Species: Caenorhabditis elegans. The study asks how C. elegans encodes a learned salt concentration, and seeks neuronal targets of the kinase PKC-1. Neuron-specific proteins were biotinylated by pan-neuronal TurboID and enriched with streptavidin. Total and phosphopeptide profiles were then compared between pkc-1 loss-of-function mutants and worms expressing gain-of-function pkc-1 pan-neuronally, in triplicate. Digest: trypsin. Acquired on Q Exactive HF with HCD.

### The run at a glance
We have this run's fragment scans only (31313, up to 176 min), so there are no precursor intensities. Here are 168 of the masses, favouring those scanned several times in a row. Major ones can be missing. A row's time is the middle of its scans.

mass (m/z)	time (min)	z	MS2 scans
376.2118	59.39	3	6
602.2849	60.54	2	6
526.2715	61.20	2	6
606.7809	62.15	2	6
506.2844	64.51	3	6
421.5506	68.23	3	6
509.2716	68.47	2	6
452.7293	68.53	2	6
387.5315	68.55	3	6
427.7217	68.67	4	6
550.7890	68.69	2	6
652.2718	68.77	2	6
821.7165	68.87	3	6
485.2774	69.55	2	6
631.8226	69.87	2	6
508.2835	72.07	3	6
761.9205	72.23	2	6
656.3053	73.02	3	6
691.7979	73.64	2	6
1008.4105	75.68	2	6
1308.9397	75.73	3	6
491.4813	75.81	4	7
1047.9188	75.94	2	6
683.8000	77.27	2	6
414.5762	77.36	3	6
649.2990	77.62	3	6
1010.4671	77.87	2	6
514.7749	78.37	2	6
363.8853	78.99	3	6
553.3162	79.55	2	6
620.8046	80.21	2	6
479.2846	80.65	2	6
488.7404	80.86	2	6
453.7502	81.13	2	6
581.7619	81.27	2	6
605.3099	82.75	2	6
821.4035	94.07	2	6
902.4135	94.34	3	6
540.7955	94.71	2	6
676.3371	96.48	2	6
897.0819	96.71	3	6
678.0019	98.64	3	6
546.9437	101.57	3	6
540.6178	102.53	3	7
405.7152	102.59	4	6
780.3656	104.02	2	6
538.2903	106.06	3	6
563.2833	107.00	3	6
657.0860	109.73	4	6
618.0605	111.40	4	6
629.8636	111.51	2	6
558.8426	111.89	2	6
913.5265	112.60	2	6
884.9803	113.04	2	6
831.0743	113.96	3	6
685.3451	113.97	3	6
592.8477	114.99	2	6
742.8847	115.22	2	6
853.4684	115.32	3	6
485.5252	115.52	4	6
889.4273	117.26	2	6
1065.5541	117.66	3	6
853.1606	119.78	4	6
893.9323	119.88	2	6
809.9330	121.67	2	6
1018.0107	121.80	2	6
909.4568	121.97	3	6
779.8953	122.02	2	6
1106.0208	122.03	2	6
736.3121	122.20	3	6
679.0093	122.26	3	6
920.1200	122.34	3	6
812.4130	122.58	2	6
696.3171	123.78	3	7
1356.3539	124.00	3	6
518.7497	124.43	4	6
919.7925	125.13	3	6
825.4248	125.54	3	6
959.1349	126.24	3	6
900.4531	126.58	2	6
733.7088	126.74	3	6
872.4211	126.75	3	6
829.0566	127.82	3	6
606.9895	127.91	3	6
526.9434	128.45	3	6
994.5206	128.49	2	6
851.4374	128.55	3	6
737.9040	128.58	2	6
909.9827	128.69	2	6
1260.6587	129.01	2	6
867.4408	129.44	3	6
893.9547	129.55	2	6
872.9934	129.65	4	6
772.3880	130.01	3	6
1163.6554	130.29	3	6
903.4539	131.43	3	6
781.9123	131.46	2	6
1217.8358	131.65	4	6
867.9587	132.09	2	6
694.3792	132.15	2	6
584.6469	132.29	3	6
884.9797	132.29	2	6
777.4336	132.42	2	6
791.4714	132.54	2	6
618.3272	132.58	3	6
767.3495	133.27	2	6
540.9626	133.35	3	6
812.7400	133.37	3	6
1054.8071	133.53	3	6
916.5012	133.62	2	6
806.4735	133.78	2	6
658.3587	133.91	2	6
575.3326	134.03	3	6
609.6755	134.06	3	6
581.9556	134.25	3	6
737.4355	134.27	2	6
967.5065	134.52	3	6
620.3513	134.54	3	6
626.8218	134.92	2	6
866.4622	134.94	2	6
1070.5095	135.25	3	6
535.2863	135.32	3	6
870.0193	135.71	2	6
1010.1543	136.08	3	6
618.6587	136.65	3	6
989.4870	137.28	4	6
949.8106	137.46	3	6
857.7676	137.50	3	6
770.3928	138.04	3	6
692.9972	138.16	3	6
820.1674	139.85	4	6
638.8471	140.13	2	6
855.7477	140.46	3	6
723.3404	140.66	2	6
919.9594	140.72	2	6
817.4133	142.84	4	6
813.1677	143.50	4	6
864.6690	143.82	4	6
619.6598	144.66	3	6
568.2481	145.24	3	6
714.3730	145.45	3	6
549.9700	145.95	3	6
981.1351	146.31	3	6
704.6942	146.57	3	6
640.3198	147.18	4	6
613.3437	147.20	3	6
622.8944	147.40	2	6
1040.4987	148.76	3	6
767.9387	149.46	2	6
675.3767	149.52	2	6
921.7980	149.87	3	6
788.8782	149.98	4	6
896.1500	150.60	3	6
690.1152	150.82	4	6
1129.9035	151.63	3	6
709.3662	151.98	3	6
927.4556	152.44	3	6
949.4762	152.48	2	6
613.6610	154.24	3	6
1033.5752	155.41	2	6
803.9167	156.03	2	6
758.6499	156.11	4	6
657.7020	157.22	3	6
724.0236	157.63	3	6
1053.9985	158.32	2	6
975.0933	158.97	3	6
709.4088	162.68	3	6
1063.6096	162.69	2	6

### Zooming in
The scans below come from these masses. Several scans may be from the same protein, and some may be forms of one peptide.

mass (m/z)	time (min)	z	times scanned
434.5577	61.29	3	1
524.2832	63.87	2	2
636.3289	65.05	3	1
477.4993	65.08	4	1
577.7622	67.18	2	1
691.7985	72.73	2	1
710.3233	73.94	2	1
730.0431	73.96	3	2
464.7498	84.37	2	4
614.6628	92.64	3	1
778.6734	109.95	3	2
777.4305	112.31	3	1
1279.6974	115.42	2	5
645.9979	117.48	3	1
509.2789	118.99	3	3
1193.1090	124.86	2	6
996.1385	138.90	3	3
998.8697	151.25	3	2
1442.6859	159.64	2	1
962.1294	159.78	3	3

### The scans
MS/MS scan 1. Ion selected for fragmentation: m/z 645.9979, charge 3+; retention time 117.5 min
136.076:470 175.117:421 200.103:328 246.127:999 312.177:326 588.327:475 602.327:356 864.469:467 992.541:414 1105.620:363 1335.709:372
Identified fragments:
m/z 175.117: y1+ +R
m/z 312.177: y2+ +H
m/z 588.327: y4+ +YI
m/z 864.469: y6+ +YL
m/z 992.541: y7+ +Q
m/z 1105.620: y8+ +I
m/z 1335.709: y10+ +TE
m/z 200.103: b2+ +AQ
m/z 136.076: imm Y
Assignment: AQC(cam)IQTEIQYLYIHR 99%
Source protein: Protein-tyrosine phosphatase (CELE_Y48G9A.9, Q7YZG5)

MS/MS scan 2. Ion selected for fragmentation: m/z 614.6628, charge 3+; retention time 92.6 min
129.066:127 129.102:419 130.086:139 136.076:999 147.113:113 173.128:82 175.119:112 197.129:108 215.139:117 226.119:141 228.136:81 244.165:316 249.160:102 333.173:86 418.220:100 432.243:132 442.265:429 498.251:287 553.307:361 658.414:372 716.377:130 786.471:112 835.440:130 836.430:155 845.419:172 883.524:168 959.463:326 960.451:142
Identified fragments:
m/z 147.113: y1+ +K
m/z 333.173: y3+ +GE
m/z 432.243: y4+ +V
m/z 658.414: y6+ +LI
m/z 786.471: y7+ +Q
m/z 883.524: y8+ +P
m/z 442.265: y8++
m/z 553.307: b5+
m/z 716.377: b6+ +Y
m/z 845.419: b7+ +E
m/z 959.463: b8+ +N
m/z 129.102: y1-H2O+
m/z 130.086: y1-NH3+
m/z 226.119: internal-PQ
m/z 136.076: imm Y
Assignment: RPGEIYENPQLIVGEK 99%
Source protein: Calpain catalytic domain-containing protein (clp-7, Q9N4B1)

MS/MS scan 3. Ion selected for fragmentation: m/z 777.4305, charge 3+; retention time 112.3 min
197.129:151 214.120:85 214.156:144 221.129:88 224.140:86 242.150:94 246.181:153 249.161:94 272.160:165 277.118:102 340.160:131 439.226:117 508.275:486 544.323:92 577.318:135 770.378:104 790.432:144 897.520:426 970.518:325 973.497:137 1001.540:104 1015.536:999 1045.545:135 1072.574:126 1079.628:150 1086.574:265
Identified fragments:
m/z 246.181: y2+ +VK
m/z 577.318: y5+ +TTE
m/z 790.432: y7+ +NV
m/z 1015.536: y9+ +PQ
m/z 508.275: y9++
m/z 1086.574: y10+ +A
m/z 272.160: b3+ +TGI
m/z 897.520: b9+
m/z 1079.628: b11-H2O+
m/z 214.120: internal-NV
m/z 340.160: internal-PQN
m/z 439.226: internal-PQNV
Assignment: TGIIKPGMVVTFAPQNVTTEVK 90%
Source protein: Elongation factor 1-alpha (eef-1A.1, P53013)

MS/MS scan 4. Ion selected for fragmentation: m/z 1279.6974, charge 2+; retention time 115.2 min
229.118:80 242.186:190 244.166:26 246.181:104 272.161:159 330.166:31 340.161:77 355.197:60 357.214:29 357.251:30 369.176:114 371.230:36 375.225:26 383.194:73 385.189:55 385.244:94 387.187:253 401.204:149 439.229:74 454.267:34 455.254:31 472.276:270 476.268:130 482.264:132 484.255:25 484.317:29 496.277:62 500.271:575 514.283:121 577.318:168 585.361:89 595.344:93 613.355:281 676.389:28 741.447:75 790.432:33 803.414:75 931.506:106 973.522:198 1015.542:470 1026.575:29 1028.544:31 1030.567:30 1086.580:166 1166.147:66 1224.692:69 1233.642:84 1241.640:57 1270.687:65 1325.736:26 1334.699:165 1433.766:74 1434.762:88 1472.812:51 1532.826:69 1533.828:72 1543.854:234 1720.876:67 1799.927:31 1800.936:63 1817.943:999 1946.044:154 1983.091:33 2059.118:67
Relative to scan 3, the neutral mass is about 228.11 Da heavier. Recurring here: scan 3's y2+, y5+, y7+, y9+ and y10+. Moved by the same mass: that scan's b3+ to 500.271 (b5+ here).
Identified fragments:
m/z 246.181: y2+ +VK
m/z 375.225: y3+ +E
m/z 476.268: y4+ +T
m/z 577.318: y5+ +T
m/z 676.389: y6+ +V
m/z 790.432: y7+ +N
m/z 1015.542: y9+ +PQ
m/z 1086.580: y10+ +A
m/z 1233.642: y11+ +F
m/z 1334.699: y12+ +T
m/z 1433.766: y13+ +V
m/z 1532.826: y14+ +V
m/z 1720.876: y16+ +GM
m/z 1817.943: y17+ +P
m/z 1946.044: y18+ +K
m/z 973.522: y18++
m/z 2059.118: y19+ +I
m/z 229.118: b2+ +VE
m/z 330.166: b3+ +T
m/z 387.187: b4+ +G
m/z 500.271: b5+ +I
m/z 613.355: b6+ +I
m/z 741.447: b7+ +K
m/z 1026.575: b10+ +PGM
m/z 1224.692: b12+ +VV
m/z 1325.736: b13+ +T
m/z 1472.812: b14+ +F
m/z 1543.854: b15+ +A
m/z 357.214: y3-H2O+
m/z 1799.927: y17-H2O+
m/z 1800.936: y17-NH3+
m/z 369.176: b4-H2O+
m/z 482.264: b5-H2O+
m/z 595.344: b6-H2O+
m/z 472.276: a5+
m/z 585.361: a6+
m/z 1270.687: p-H2O++
m/z 242.186: internal-IK
m/z 272.161: internal-TGI
m/z 340.161: internal-PQN
m/z 385.189: internal-PGMV
m/z 385.244: internal-TGII
m/z 401.204: internal-ETGI
m/z 439.229: internal-PQNV
m/z 484.255: internal-PGMVV
m/z 1434.762: y13+ iso1
m/z 1533.828: y14+ iso1
Assignment: VETGIIKPGMVVTFAPQNVTTEVK 99%
Source protein: Elongation factor 1-alpha (eef-1A.1, P53013)

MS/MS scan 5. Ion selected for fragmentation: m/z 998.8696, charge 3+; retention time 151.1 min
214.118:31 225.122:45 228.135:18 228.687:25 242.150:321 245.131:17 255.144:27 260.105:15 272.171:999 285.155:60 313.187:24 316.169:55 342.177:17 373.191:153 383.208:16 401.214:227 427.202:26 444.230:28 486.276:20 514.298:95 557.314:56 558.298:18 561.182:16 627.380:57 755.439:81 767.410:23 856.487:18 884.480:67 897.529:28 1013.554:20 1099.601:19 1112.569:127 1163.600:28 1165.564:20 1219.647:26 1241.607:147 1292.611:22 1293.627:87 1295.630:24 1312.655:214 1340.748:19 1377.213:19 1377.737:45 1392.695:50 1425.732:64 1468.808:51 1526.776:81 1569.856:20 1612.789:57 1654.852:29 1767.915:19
Identified fragments:
m/z 272.171: y2+ +PR
m/z 401.214: y3+ +E
m/z 514.298: y4+ +L
m/z 627.380: y5+ +I
m/z 755.439: y6+ +Q
m/z 884.480: y7+ +E
m/z 1112.569: y9+ +NN
m/z 1241.607: y10+ +E
m/z 1312.655: y11+ +A
m/z 1425.732: y12+ +L
m/z 1526.776: y13+ +T
m/z 1654.852: y14+ +Q
m/z 1767.915: y15+ +L
m/z 1219.647: y21++
m/z 1377.213: y24++ +MLA
m/z 242.150: b2+ +LQ
m/z 373.191: b3+ +M
m/z 486.276: b4+ +L
m/z 557.314: b5+ +A
m/z 897.529: b8+ +LNL
m/z 1099.601: b10+ +SD
m/z 1340.748: b12+ +KL
m/z 1468.808: b13+ +Q
m/z 1569.856: b14+ +T
m/z 255.144: y2-NH3+
m/z 383.208: y3-H2O+
m/z 1295.630: y11-NH3+
m/z 225.122: b2-NH3+
m/z 767.410: b7-NH3+
m/z 228.135: internal-LN
m/z 245.131: internal-ML
m/z 260.105: internal-QM
m/z 316.169: internal-MLA
m/z 444.230: internal-QMLA
Assignment: LQMLALNLSDKLQTLAENNEQILEPR 99%
Source protein: Eukaryotic translation initiation factor 3 subunit C (eif-3.C, O02328)

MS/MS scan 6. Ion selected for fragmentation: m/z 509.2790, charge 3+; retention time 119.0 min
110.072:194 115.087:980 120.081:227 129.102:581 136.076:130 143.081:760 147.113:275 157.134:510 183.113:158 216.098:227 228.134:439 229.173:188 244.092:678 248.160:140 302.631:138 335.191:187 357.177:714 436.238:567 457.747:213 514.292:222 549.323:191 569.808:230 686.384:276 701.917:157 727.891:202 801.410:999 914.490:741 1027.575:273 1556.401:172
Identified fragments:
m/z 147.113: y1+ +K
m/z 248.160: y2+ +T
m/z 335.191: y3+ +S
m/z 436.238: y4+ +T
m/z 549.323: y5+ +I
m/z 686.384: y6+ +H
m/z 801.410: y7+ +D
m/z 914.490: y8+ +I
m/z 457.747: y8++
m/z 1027.575: y9+ +L
m/z 514.292: y9++
m/z 727.891: y13++
m/z 143.081: b2+ +AA
m/z 129.102: y1-H2O+
m/z 569.808: y10-H2O++
m/z 115.087: a2+
m/z 216.098: internal-NE-CO
m/z 228.134: internal-LN
m/z 244.092: internal-NE
m/z 357.177: internal-LNE
m/z 110.072: imm H
Assignment: AALNELIDHITSTK 99%
Source protein: Serine/threonine-protein phosphatase 2A regulatory subunit pptr-1 (pptr-1, O18178)

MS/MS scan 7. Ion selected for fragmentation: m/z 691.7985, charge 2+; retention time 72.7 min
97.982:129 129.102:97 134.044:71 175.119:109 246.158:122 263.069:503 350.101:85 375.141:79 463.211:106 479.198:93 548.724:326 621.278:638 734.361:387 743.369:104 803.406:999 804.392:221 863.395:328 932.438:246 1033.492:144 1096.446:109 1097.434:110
Identified fragments:
m/z 175.119: y1+ +R
m/z 246.158: y2+ +A
m/z 803.406: y7+
m/z 932.438: y8+ +E
m/z 1033.492: y9+ +T
m/z 263.069: b2+ +M(ox)D
m/z 350.101: b3+ +S
Assignment: M(ox)DSTEPPFSEAR 99%
Source protein: Elongation factor 1-alpha (eef-1A.1, P53013)

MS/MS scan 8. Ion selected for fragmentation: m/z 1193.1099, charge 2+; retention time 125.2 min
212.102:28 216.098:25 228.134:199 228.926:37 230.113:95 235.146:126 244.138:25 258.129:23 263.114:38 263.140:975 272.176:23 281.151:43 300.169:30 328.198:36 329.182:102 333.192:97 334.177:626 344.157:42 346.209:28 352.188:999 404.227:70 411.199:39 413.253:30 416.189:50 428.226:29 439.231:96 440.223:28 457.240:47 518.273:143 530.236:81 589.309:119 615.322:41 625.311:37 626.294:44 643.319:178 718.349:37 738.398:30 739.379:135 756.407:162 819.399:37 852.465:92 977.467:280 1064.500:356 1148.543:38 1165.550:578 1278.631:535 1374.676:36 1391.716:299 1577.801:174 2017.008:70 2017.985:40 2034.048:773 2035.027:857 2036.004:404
Identified fragments: no ion series assigned
Assignment: unidentified

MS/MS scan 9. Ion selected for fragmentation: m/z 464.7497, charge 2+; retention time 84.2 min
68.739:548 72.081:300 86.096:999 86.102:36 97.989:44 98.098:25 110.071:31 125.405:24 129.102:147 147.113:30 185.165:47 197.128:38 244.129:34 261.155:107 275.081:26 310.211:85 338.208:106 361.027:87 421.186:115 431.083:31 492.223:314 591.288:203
Identified fragments:
m/z 147.113: y1+ +K
m/z 261.155: y2+ +N
m/z 421.186: y3+ +C(cam)
m/z 492.223: y4+ +A
m/z 591.288: y5+ +V
m/z 338.208: b3+ +(pyro)-QLI
m/z 129.102: y1-H2O+
m/z 244.129: y2-NH3+
m/z 197.128: a2+
m/z 310.211: a3+
m/z 275.081: internal-C(cam)N
m/z 72.081: imm V
m/z 86.096: imm L/I
Assignment: (pyro)-QLIVAC(cam)NK 99%
Source protein: Elongation factor 1-alpha (eef-1A.1, P53013)

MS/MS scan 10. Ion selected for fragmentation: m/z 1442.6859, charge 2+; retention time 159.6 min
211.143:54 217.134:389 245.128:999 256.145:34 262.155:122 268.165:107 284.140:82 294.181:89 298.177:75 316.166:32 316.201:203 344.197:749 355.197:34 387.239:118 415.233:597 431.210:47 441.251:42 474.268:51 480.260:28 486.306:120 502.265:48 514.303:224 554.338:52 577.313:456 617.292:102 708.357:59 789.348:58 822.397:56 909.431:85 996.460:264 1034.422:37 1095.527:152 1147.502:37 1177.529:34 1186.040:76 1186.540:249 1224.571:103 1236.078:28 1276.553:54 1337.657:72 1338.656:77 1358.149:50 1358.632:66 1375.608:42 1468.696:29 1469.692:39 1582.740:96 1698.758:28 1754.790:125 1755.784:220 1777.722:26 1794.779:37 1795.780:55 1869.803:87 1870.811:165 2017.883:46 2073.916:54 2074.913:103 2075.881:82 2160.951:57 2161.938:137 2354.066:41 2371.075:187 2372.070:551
Identified fragments:
m/z 294.181: y2+ +FK
m/z 480.260: y3+ +W
m/z 577.313: y4+ +P
m/z 708.357: y5+ +M
m/z 822.397: y6+ +N
m/z 909.431: y7+ +S
m/z 996.460: y8+ +S
m/z 1095.527: y9+ +V
m/z 1224.571: y10+ +E
m/z 1337.657: y11+ +L
m/z 1468.696: y12+ +M
m/z 1582.740: y13+ +N
m/z 1754.790: y15+ +GD
m/z 1869.803: y16+ +N(deam)
m/z 2073.916: y18+ +GF
m/z 2160.951: y19+ +S
m/z 2371.075: y21+ +PI
m/z 1186.040: y21++
m/z 268.165: b3+ +AVP
m/z 415.233: b4+ +F
m/z 514.303: b5+ +V
m/z 2354.066: y21-NH3+
m/z 1177.529: y21-NH3++
m/z 387.239: a4+
m/z 486.306: a5+
m/z 298.177: internal-PIS
m/z 344.197: internal-VPF
m/z 355.197: internal-PISG
m/z 431.210: internal-PWF
m/z 441.251: internal-PFVP
m/z 502.265: internal-PISGF
m/z 554.338: internal-PFVPI
m/z 617.292: internal-PISGFN(deam)
m/z 1338.656: y11+ iso1
m/z 1469.692: y12+ iso1
m/z 1755.784: y15+ iso1
m/z 1870.811: y16+ iso1
m/z 2074.913: y18+ iso1
m/z 2161.938: y19+ iso1
Assignment: AVPFVPISGFN(deam)GDNMLEVSSNMPWFK 95%
Source protein: Elongation factor 1-alpha (eef-1A.1, P53013)

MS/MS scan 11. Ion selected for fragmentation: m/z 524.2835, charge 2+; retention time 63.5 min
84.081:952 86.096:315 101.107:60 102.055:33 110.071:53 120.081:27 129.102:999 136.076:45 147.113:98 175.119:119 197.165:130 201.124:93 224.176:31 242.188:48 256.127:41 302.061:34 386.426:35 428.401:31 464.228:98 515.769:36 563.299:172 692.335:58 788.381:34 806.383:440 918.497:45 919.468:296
Identified fragments:
m/z 175.119: y1+ +R
m/z 464.228: y4+ +MSA
m/z 563.299: y5+ +V
m/z 692.335: y6+ +E
m/z 806.383: y7+ +N
m/z 919.468: y8+ +L
m/z 242.188: b2+ +KL
m/z 788.381: y7-H2O+
m/z 224.176: b2-H2O+
m/z 101.107: a1+
m/z 515.769: p-NH3++
m/z 84.081: imm K-NH3
m/z 86.096: imm L/I
m/z 102.055: imm E
Assignment: KLNEVMSAR 99%
Source protein: Eukaryotic translation initiation factor 3 subunit C (eif-3.C, O02328)

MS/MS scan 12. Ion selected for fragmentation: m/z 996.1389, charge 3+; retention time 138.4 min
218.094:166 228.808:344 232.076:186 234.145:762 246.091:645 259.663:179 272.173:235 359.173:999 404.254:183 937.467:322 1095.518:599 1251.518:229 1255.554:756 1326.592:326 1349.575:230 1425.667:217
Identified fragments:
m/z 234.145: y2+ +SK
m/z 404.254: y4+ +GI
m/z 937.467: y9+
m/z 1095.518: y11+ +GT
m/z 1255.554: y12+ +C(cam)
m/z 1326.592: y13+ +A
m/z 1425.667: y14+ +V
m/z 246.091: b2+ +NM
m/z 359.173: b3+ +I
m/z 1349.575: b13+
m/z 218.094: a2+
m/z 232.076: internal-C(cam)A
Assignment: NMITGTSQADC(cam)AVLVVAC(cam)GTGEFEAGISK 90%
Source protein: Elongation factor 1-alpha (eef-1A.1, P53013)

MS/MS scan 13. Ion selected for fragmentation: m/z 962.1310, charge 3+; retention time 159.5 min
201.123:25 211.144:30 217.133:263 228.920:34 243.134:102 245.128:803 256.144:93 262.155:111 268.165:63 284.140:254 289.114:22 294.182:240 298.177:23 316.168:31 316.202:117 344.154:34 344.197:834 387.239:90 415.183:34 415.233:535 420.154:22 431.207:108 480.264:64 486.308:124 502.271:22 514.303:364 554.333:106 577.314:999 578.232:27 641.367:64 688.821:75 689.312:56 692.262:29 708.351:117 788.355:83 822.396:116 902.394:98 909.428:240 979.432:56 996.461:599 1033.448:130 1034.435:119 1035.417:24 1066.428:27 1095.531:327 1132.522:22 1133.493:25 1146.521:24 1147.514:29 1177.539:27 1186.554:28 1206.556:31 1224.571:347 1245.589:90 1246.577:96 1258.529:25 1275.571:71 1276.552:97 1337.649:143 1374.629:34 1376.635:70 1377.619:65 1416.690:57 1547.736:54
Same neutral mass as scan 10, in a different charge state and at about the same time. The peaks in common include scan 10's y4+, y5+, y6+, y7+, y8+, y9+, y10+ and y11+.
Identified fragments:
m/z 294.182: y2+ +FK
m/z 480.264: y3+ +W
m/z 577.314: y4+ +P
m/z 708.351: y5+ +M
m/z 822.396: y6+ +N
m/z 909.428: y7+ +S
m/z 996.461: y8+ +S
m/z 1095.531: y9+ +V
m/z 1224.571: y10+ +E
m/z 1337.649: y11+ +L
m/z 268.165: b3+ +AVP
m/z 415.233: b4+ +F
m/z 514.303: b5+ +V
m/z 1416.690: b14+
m/z 1547.736: b15+ +M
m/z 979.432: y8-NH3+
m/z 1206.556: y10-H2O+
m/z 1177.539: y21-NH3++
m/z 387.239: a4+
m/z 486.308: a5+
m/z 201.123: internal-IS
m/z 211.144: internal-PI
m/z 217.133: internal-PF-CO
m/z 243.134: internal-LE
m/z 245.128: internal-PF
m/z 256.144: internal-PW-CO
m/z 284.140: internal-PW
m/z 289.114: internal-SSN
m/z 298.177: internal-PIS
m/z 344.197: internal-VPF
m/z 415.183: internal-MPW
m/z 420.154: internal-SSNM
m/z 431.207: internal-PWF
m/z 554.333: internal-PFVPI
m/z 641.367: internal-PFVPIS
Assignment: AVPFVPISGFN(deam)GDNMLEVSSNMPWFK 70%; alternatively AVPFVPISGFNGDN(deam)MLEVSSNMPWFK 15%
The site of the modification is ambiguous.
Source protein: Elongation factor 1-alpha (eef-1A.1, P53013)

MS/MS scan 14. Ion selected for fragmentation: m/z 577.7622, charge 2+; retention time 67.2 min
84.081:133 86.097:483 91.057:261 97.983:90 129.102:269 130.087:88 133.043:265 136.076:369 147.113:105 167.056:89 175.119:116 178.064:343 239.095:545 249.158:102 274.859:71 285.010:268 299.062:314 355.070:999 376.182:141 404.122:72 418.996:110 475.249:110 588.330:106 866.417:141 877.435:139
Identified fragments:
m/z 147.113: y1+ +K
m/z 376.182: y3+ +ND
m/z 475.249: y4+ +V
m/z 588.330: y5+ +I
m/z 866.417: y7+ +DY
m/z 404.122: b3+ +C(cam)QD
m/z 129.102: y1-H2O+
m/z 130.087: y1-NH3+
m/z 133.043: a1+
m/z 84.081: imm K-NH3
m/z 86.097: imm L/I
m/z 136.076: imm Y
Assignment: C(cam)QDYIVNDK 99%
Source protein: Eukaryotic translation initiation factor 3 subunit C (eif-3.C, O02328)

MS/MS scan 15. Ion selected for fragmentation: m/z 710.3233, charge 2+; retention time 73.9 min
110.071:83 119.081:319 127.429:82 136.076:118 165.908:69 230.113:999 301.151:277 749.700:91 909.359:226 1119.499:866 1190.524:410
Identified fragments:
m/z 909.359: y7+
m/z 1119.499: y9+ +PL
m/z 1190.524: y10+ +A
m/z 230.113: b2+ +TQ
m/z 301.151: b3+ +A
Assignment: TQAPLTEEEMRD 90%
Source protein: Eukaryotic translation initiation factor 3 subunit B (eif-3.B, Q9XWI6)

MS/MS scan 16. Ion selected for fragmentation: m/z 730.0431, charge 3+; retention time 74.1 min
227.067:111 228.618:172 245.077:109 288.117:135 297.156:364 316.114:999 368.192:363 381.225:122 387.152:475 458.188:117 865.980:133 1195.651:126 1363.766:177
Identified fragments:
m/z 381.225: y3+ +PHK
m/z 1195.651: y11+
m/z 1363.766: y13+ +PA
m/z 865.980: y17++
m/z 245.077: b2+ +(ac)-SD
m/z 316.114: b3+ +A
m/z 387.152: b4+ +A
m/z 458.188: b5+ +A
m/z 227.067: b2-H2O+
m/z 288.117: a3+
m/z 297.156: internal-PAQ
m/z 368.192: internal-APAQ
Assignment: (ac)-SDAAAPAQAPAPPTHAPLTPHK 90%
Source protein: Uncharacterized protein T19C3.3 (T19C3.3, Q10009)

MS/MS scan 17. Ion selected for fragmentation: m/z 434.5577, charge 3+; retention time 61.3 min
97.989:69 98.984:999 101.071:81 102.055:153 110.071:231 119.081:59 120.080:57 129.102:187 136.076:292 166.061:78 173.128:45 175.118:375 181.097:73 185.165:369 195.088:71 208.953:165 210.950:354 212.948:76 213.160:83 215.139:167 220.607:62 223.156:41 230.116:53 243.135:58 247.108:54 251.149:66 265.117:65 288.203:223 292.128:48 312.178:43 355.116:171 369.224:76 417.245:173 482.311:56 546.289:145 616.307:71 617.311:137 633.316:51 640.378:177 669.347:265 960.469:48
Identified fragments:
m/z 175.118: y1+ +R
m/z 312.178: y2+ +H
m/z 669.347: y5+ +TQQ
m/z 960.469: y7+ +YQ
m/z 213.160: b2+ +VL
m/z 633.316: b5+ +EYQ
m/z 616.307: b5-NH3+
m/z 185.165: a2+
m/z 101.071: imm Q
m/z 102.055: imm E
m/z 110.071: imm H
m/z 136.076: imm Y
Assignment: VLEYQTQQHR 98%
Source protein: Acyl-coenzyme A oxidase acox-1.1 (acox-1.1, O62140)

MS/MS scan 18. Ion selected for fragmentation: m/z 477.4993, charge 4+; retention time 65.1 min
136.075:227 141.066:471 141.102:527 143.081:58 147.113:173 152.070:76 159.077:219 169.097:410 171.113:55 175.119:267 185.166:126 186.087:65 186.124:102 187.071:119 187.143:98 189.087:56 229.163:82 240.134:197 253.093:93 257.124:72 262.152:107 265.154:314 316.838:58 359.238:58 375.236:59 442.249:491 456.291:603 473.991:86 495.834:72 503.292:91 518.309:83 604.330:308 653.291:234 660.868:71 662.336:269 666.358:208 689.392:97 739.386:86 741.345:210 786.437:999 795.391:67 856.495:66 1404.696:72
Identified fragments:
m/z 175.119: y1+ +R
m/z 359.238: y3+ +IA
m/z 456.291: y4+ +P
m/z 856.495: y8+
m/z 604.330: y11++ +HDV
m/z 660.868: y12++ +I
m/z 187.071: b2+ +AD
m/z 653.291: b14-H2O++
m/z 159.077: a2+
m/z 257.124: internal-GQA
Assignment: ADGSGQAIHDVSGQKPIAR 90%
Source protein: Calpain catalytic domain-containing protein (clp-7, Q9N4B1)

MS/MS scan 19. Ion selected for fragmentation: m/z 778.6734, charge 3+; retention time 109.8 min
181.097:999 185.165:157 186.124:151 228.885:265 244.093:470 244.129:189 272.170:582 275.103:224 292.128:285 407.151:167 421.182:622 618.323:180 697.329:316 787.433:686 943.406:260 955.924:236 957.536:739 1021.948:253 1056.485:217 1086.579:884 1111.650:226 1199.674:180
Identified fragments:
m/z 421.182: y3+ +C(cam)NK
m/z 697.329: y5+ +YL
m/z 943.406: y7+ +MD
m/z 1056.485: y8+ +L
m/z 1021.948: y17++
m/z 292.128: b2+ +YQ
m/z 407.151: b3+ +D
m/z 244.129: y2-NH3+
m/z 955.924: y16-NH3++
m/z 275.103: b2-NH3+
m/z 244.093: internal-DAG
Assignment: YQDQNEEDAGKLMDYLC(cam)NK 90%
Source protein: Eukaryotic translation initiation factor 3 subunit C (eif-3.C, O02328)

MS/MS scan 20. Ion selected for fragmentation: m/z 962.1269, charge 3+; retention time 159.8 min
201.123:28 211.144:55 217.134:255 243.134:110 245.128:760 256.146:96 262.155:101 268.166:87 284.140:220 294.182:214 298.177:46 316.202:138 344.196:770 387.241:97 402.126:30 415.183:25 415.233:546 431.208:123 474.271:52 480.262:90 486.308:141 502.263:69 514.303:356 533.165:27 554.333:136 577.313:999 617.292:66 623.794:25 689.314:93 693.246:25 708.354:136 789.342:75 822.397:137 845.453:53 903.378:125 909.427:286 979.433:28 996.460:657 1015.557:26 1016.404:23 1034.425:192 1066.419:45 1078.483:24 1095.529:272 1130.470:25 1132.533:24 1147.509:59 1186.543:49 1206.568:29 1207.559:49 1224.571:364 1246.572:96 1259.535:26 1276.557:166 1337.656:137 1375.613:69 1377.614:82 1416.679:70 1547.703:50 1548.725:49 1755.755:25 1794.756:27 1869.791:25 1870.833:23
The same neutral mass as scan 10, in a different charge state and at about the same time. The peaks in common include scan 10's y4+, y5+, y6+, y7+, y8+, y9+, y10+ and y11+.
Identified fragments:
m/z 294.182: y2+ +FK
m/z 480.262: y3+ +W
m/z 577.313: y4+ +P
m/z 708.354: y5+ +M
m/z 822.397: y6+ +N
m/z 909.427: y7+ +S
m/z 996.460: y8+ +S
m/z 1095.529: y9+ +V
m/z 1224.571: y10+ +E
m/z 1337.656: y11+ +L
m/z 268.166: b3+ +AVP
m/z 415.233: b4+ +F
m/z 514.303: b5+ +V
m/z 1015.557: b10+
m/z 1416.679: b14+
m/z 979.433: y8-NH3+
m/z 1206.568: y10-H2O+
m/z 387.241: a4+
m/z 486.308: a5+
m/z 201.123: internal-IS
m/z 211.144: internal-PI
m/z 217.134: internal-PF-CO
m/z 243.134: internal-LE
m/z 245.128: internal-PF
m/z 256.146: internal-PW-CO
m/z 284.140: internal-PW
m/z 298.177: internal-PIS
m/z 344.196: internal-VPF
m/z 402.126: internal-N(deam)GDN
m/z 431.208: internal-PWF
m/z 502.263: internal-PISGF
m/z 554.333: internal-PFVPI
m/z 617.292: internal-PISGFN(deam)
Assignment: AVPFVPISGFN(deam)GDNMLEVSSNMPWFK 65%; alternatively AVPFVPISGFNGDN(deam)MLEVSSNMPWFK 30%
The site of the modification is ambiguous.
Source protein: Elongation factor 1-alpha (eef-1A.1, P53013)

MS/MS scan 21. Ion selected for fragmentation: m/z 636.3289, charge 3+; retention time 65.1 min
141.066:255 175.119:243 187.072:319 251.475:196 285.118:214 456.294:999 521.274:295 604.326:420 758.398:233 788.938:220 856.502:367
The same neutral mass as scan 18, in a different charge state and at about the same time. The peaks in common include scan 18's b2+, y1+, y4+, y8+ and y11++.
Identified fragments:
m/z 175.119: y1+ +R
m/z 456.294: y4+ +PIA
m/z 856.502: y8+
m/z 604.326: y11++ +HDV
m/z 788.938: y15++
m/z 187.072: b2+ +AD
Assignment: ADGSGQAIHDVSGQKPIAR 90%
Source protein: Calpain catalytic domain-containing protein (clp-7, Q9N4B1)

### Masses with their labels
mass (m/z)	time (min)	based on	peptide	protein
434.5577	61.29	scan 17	VLEYQTQQHR	acox-1.1
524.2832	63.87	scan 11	KLNEVMSAR	eif-3.C
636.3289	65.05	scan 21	ADGSGQAIHDVSGQKPIAR	clp-7
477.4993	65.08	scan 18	ADGSGQAIHDVSGQKPIAR	clp-7
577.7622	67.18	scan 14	C(cam)QDYIVNDK	eif-3.C
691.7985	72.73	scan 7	M(ox)DSTEPPFSEAR	eef-1A.1
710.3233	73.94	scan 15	TQAPLTEEEMRD	eif-3.B
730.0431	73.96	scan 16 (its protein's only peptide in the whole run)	(ac)-SDAAAPAQAPAPPTHAPLTPHK	T19C3.3 (rests on one peptide)
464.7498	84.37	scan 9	(pyro)-QLIVAC(cam)NK	eef-1A.1
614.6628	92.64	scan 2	RPGEIYENPQLIVGEK	clp-7
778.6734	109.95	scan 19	YQDQNEEDAGKLMDYLC(cam)NK	eif-3.C
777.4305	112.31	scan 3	TGIIKPGMVVTFAPQNVTTEVK	eef-1A.1
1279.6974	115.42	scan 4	VETGIIKPGMVVTFAPQNVTTEVK	eef-1A.1
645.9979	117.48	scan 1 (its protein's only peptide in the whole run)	AQC(cam)IQTEIQYLYIHR	Protein-tyrosine phosphatase (Q7YZG5) (rests on one peptide)
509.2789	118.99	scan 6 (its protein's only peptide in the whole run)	AALNELIDHITSTK	pptr-1 (rests on one peptide)
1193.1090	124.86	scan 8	unknown	-
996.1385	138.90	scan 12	NMITGTSQADC(cam)AVLVVAC(cam)GTGEFEAGISK	eef-1A.1
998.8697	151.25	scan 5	LQMLALNLSDKLQTLAENNEQILEPR	eif-3.C
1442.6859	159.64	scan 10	AVPFVPISGFN(deam)GDNMLEVSSNMPWFK	eef-1A.1
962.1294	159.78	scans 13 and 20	AVPFVPISGFN(deam)GDNMLEVSSNMPWFK (site uncertain)	eef-1A.1

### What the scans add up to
- Scans 2, 18 and 21: 2 peptides of Calpain catalytic domain-containing protein (clp-7, Q9N4B1). These scans cover residues 337-352 and 708-726 of its 778 residues.
- Scans 3, 4, 7, 9, 10, 12, 13 and 20: 6 peptides of Elongation factor 1-alpha (eef-1A.1, P53013). These scans cover residues 101-129, 147-166, 187-212 and 267-290 of its 463 residues.
- Scans 5, 11, 14 and 19: 4 peptides of Eukaryotic translation initiation factor 3 subunit C (eif-3.C, O02328). These scans cover residues 307-315, 494-512, 709-717 and 809-834 of its 898 residues.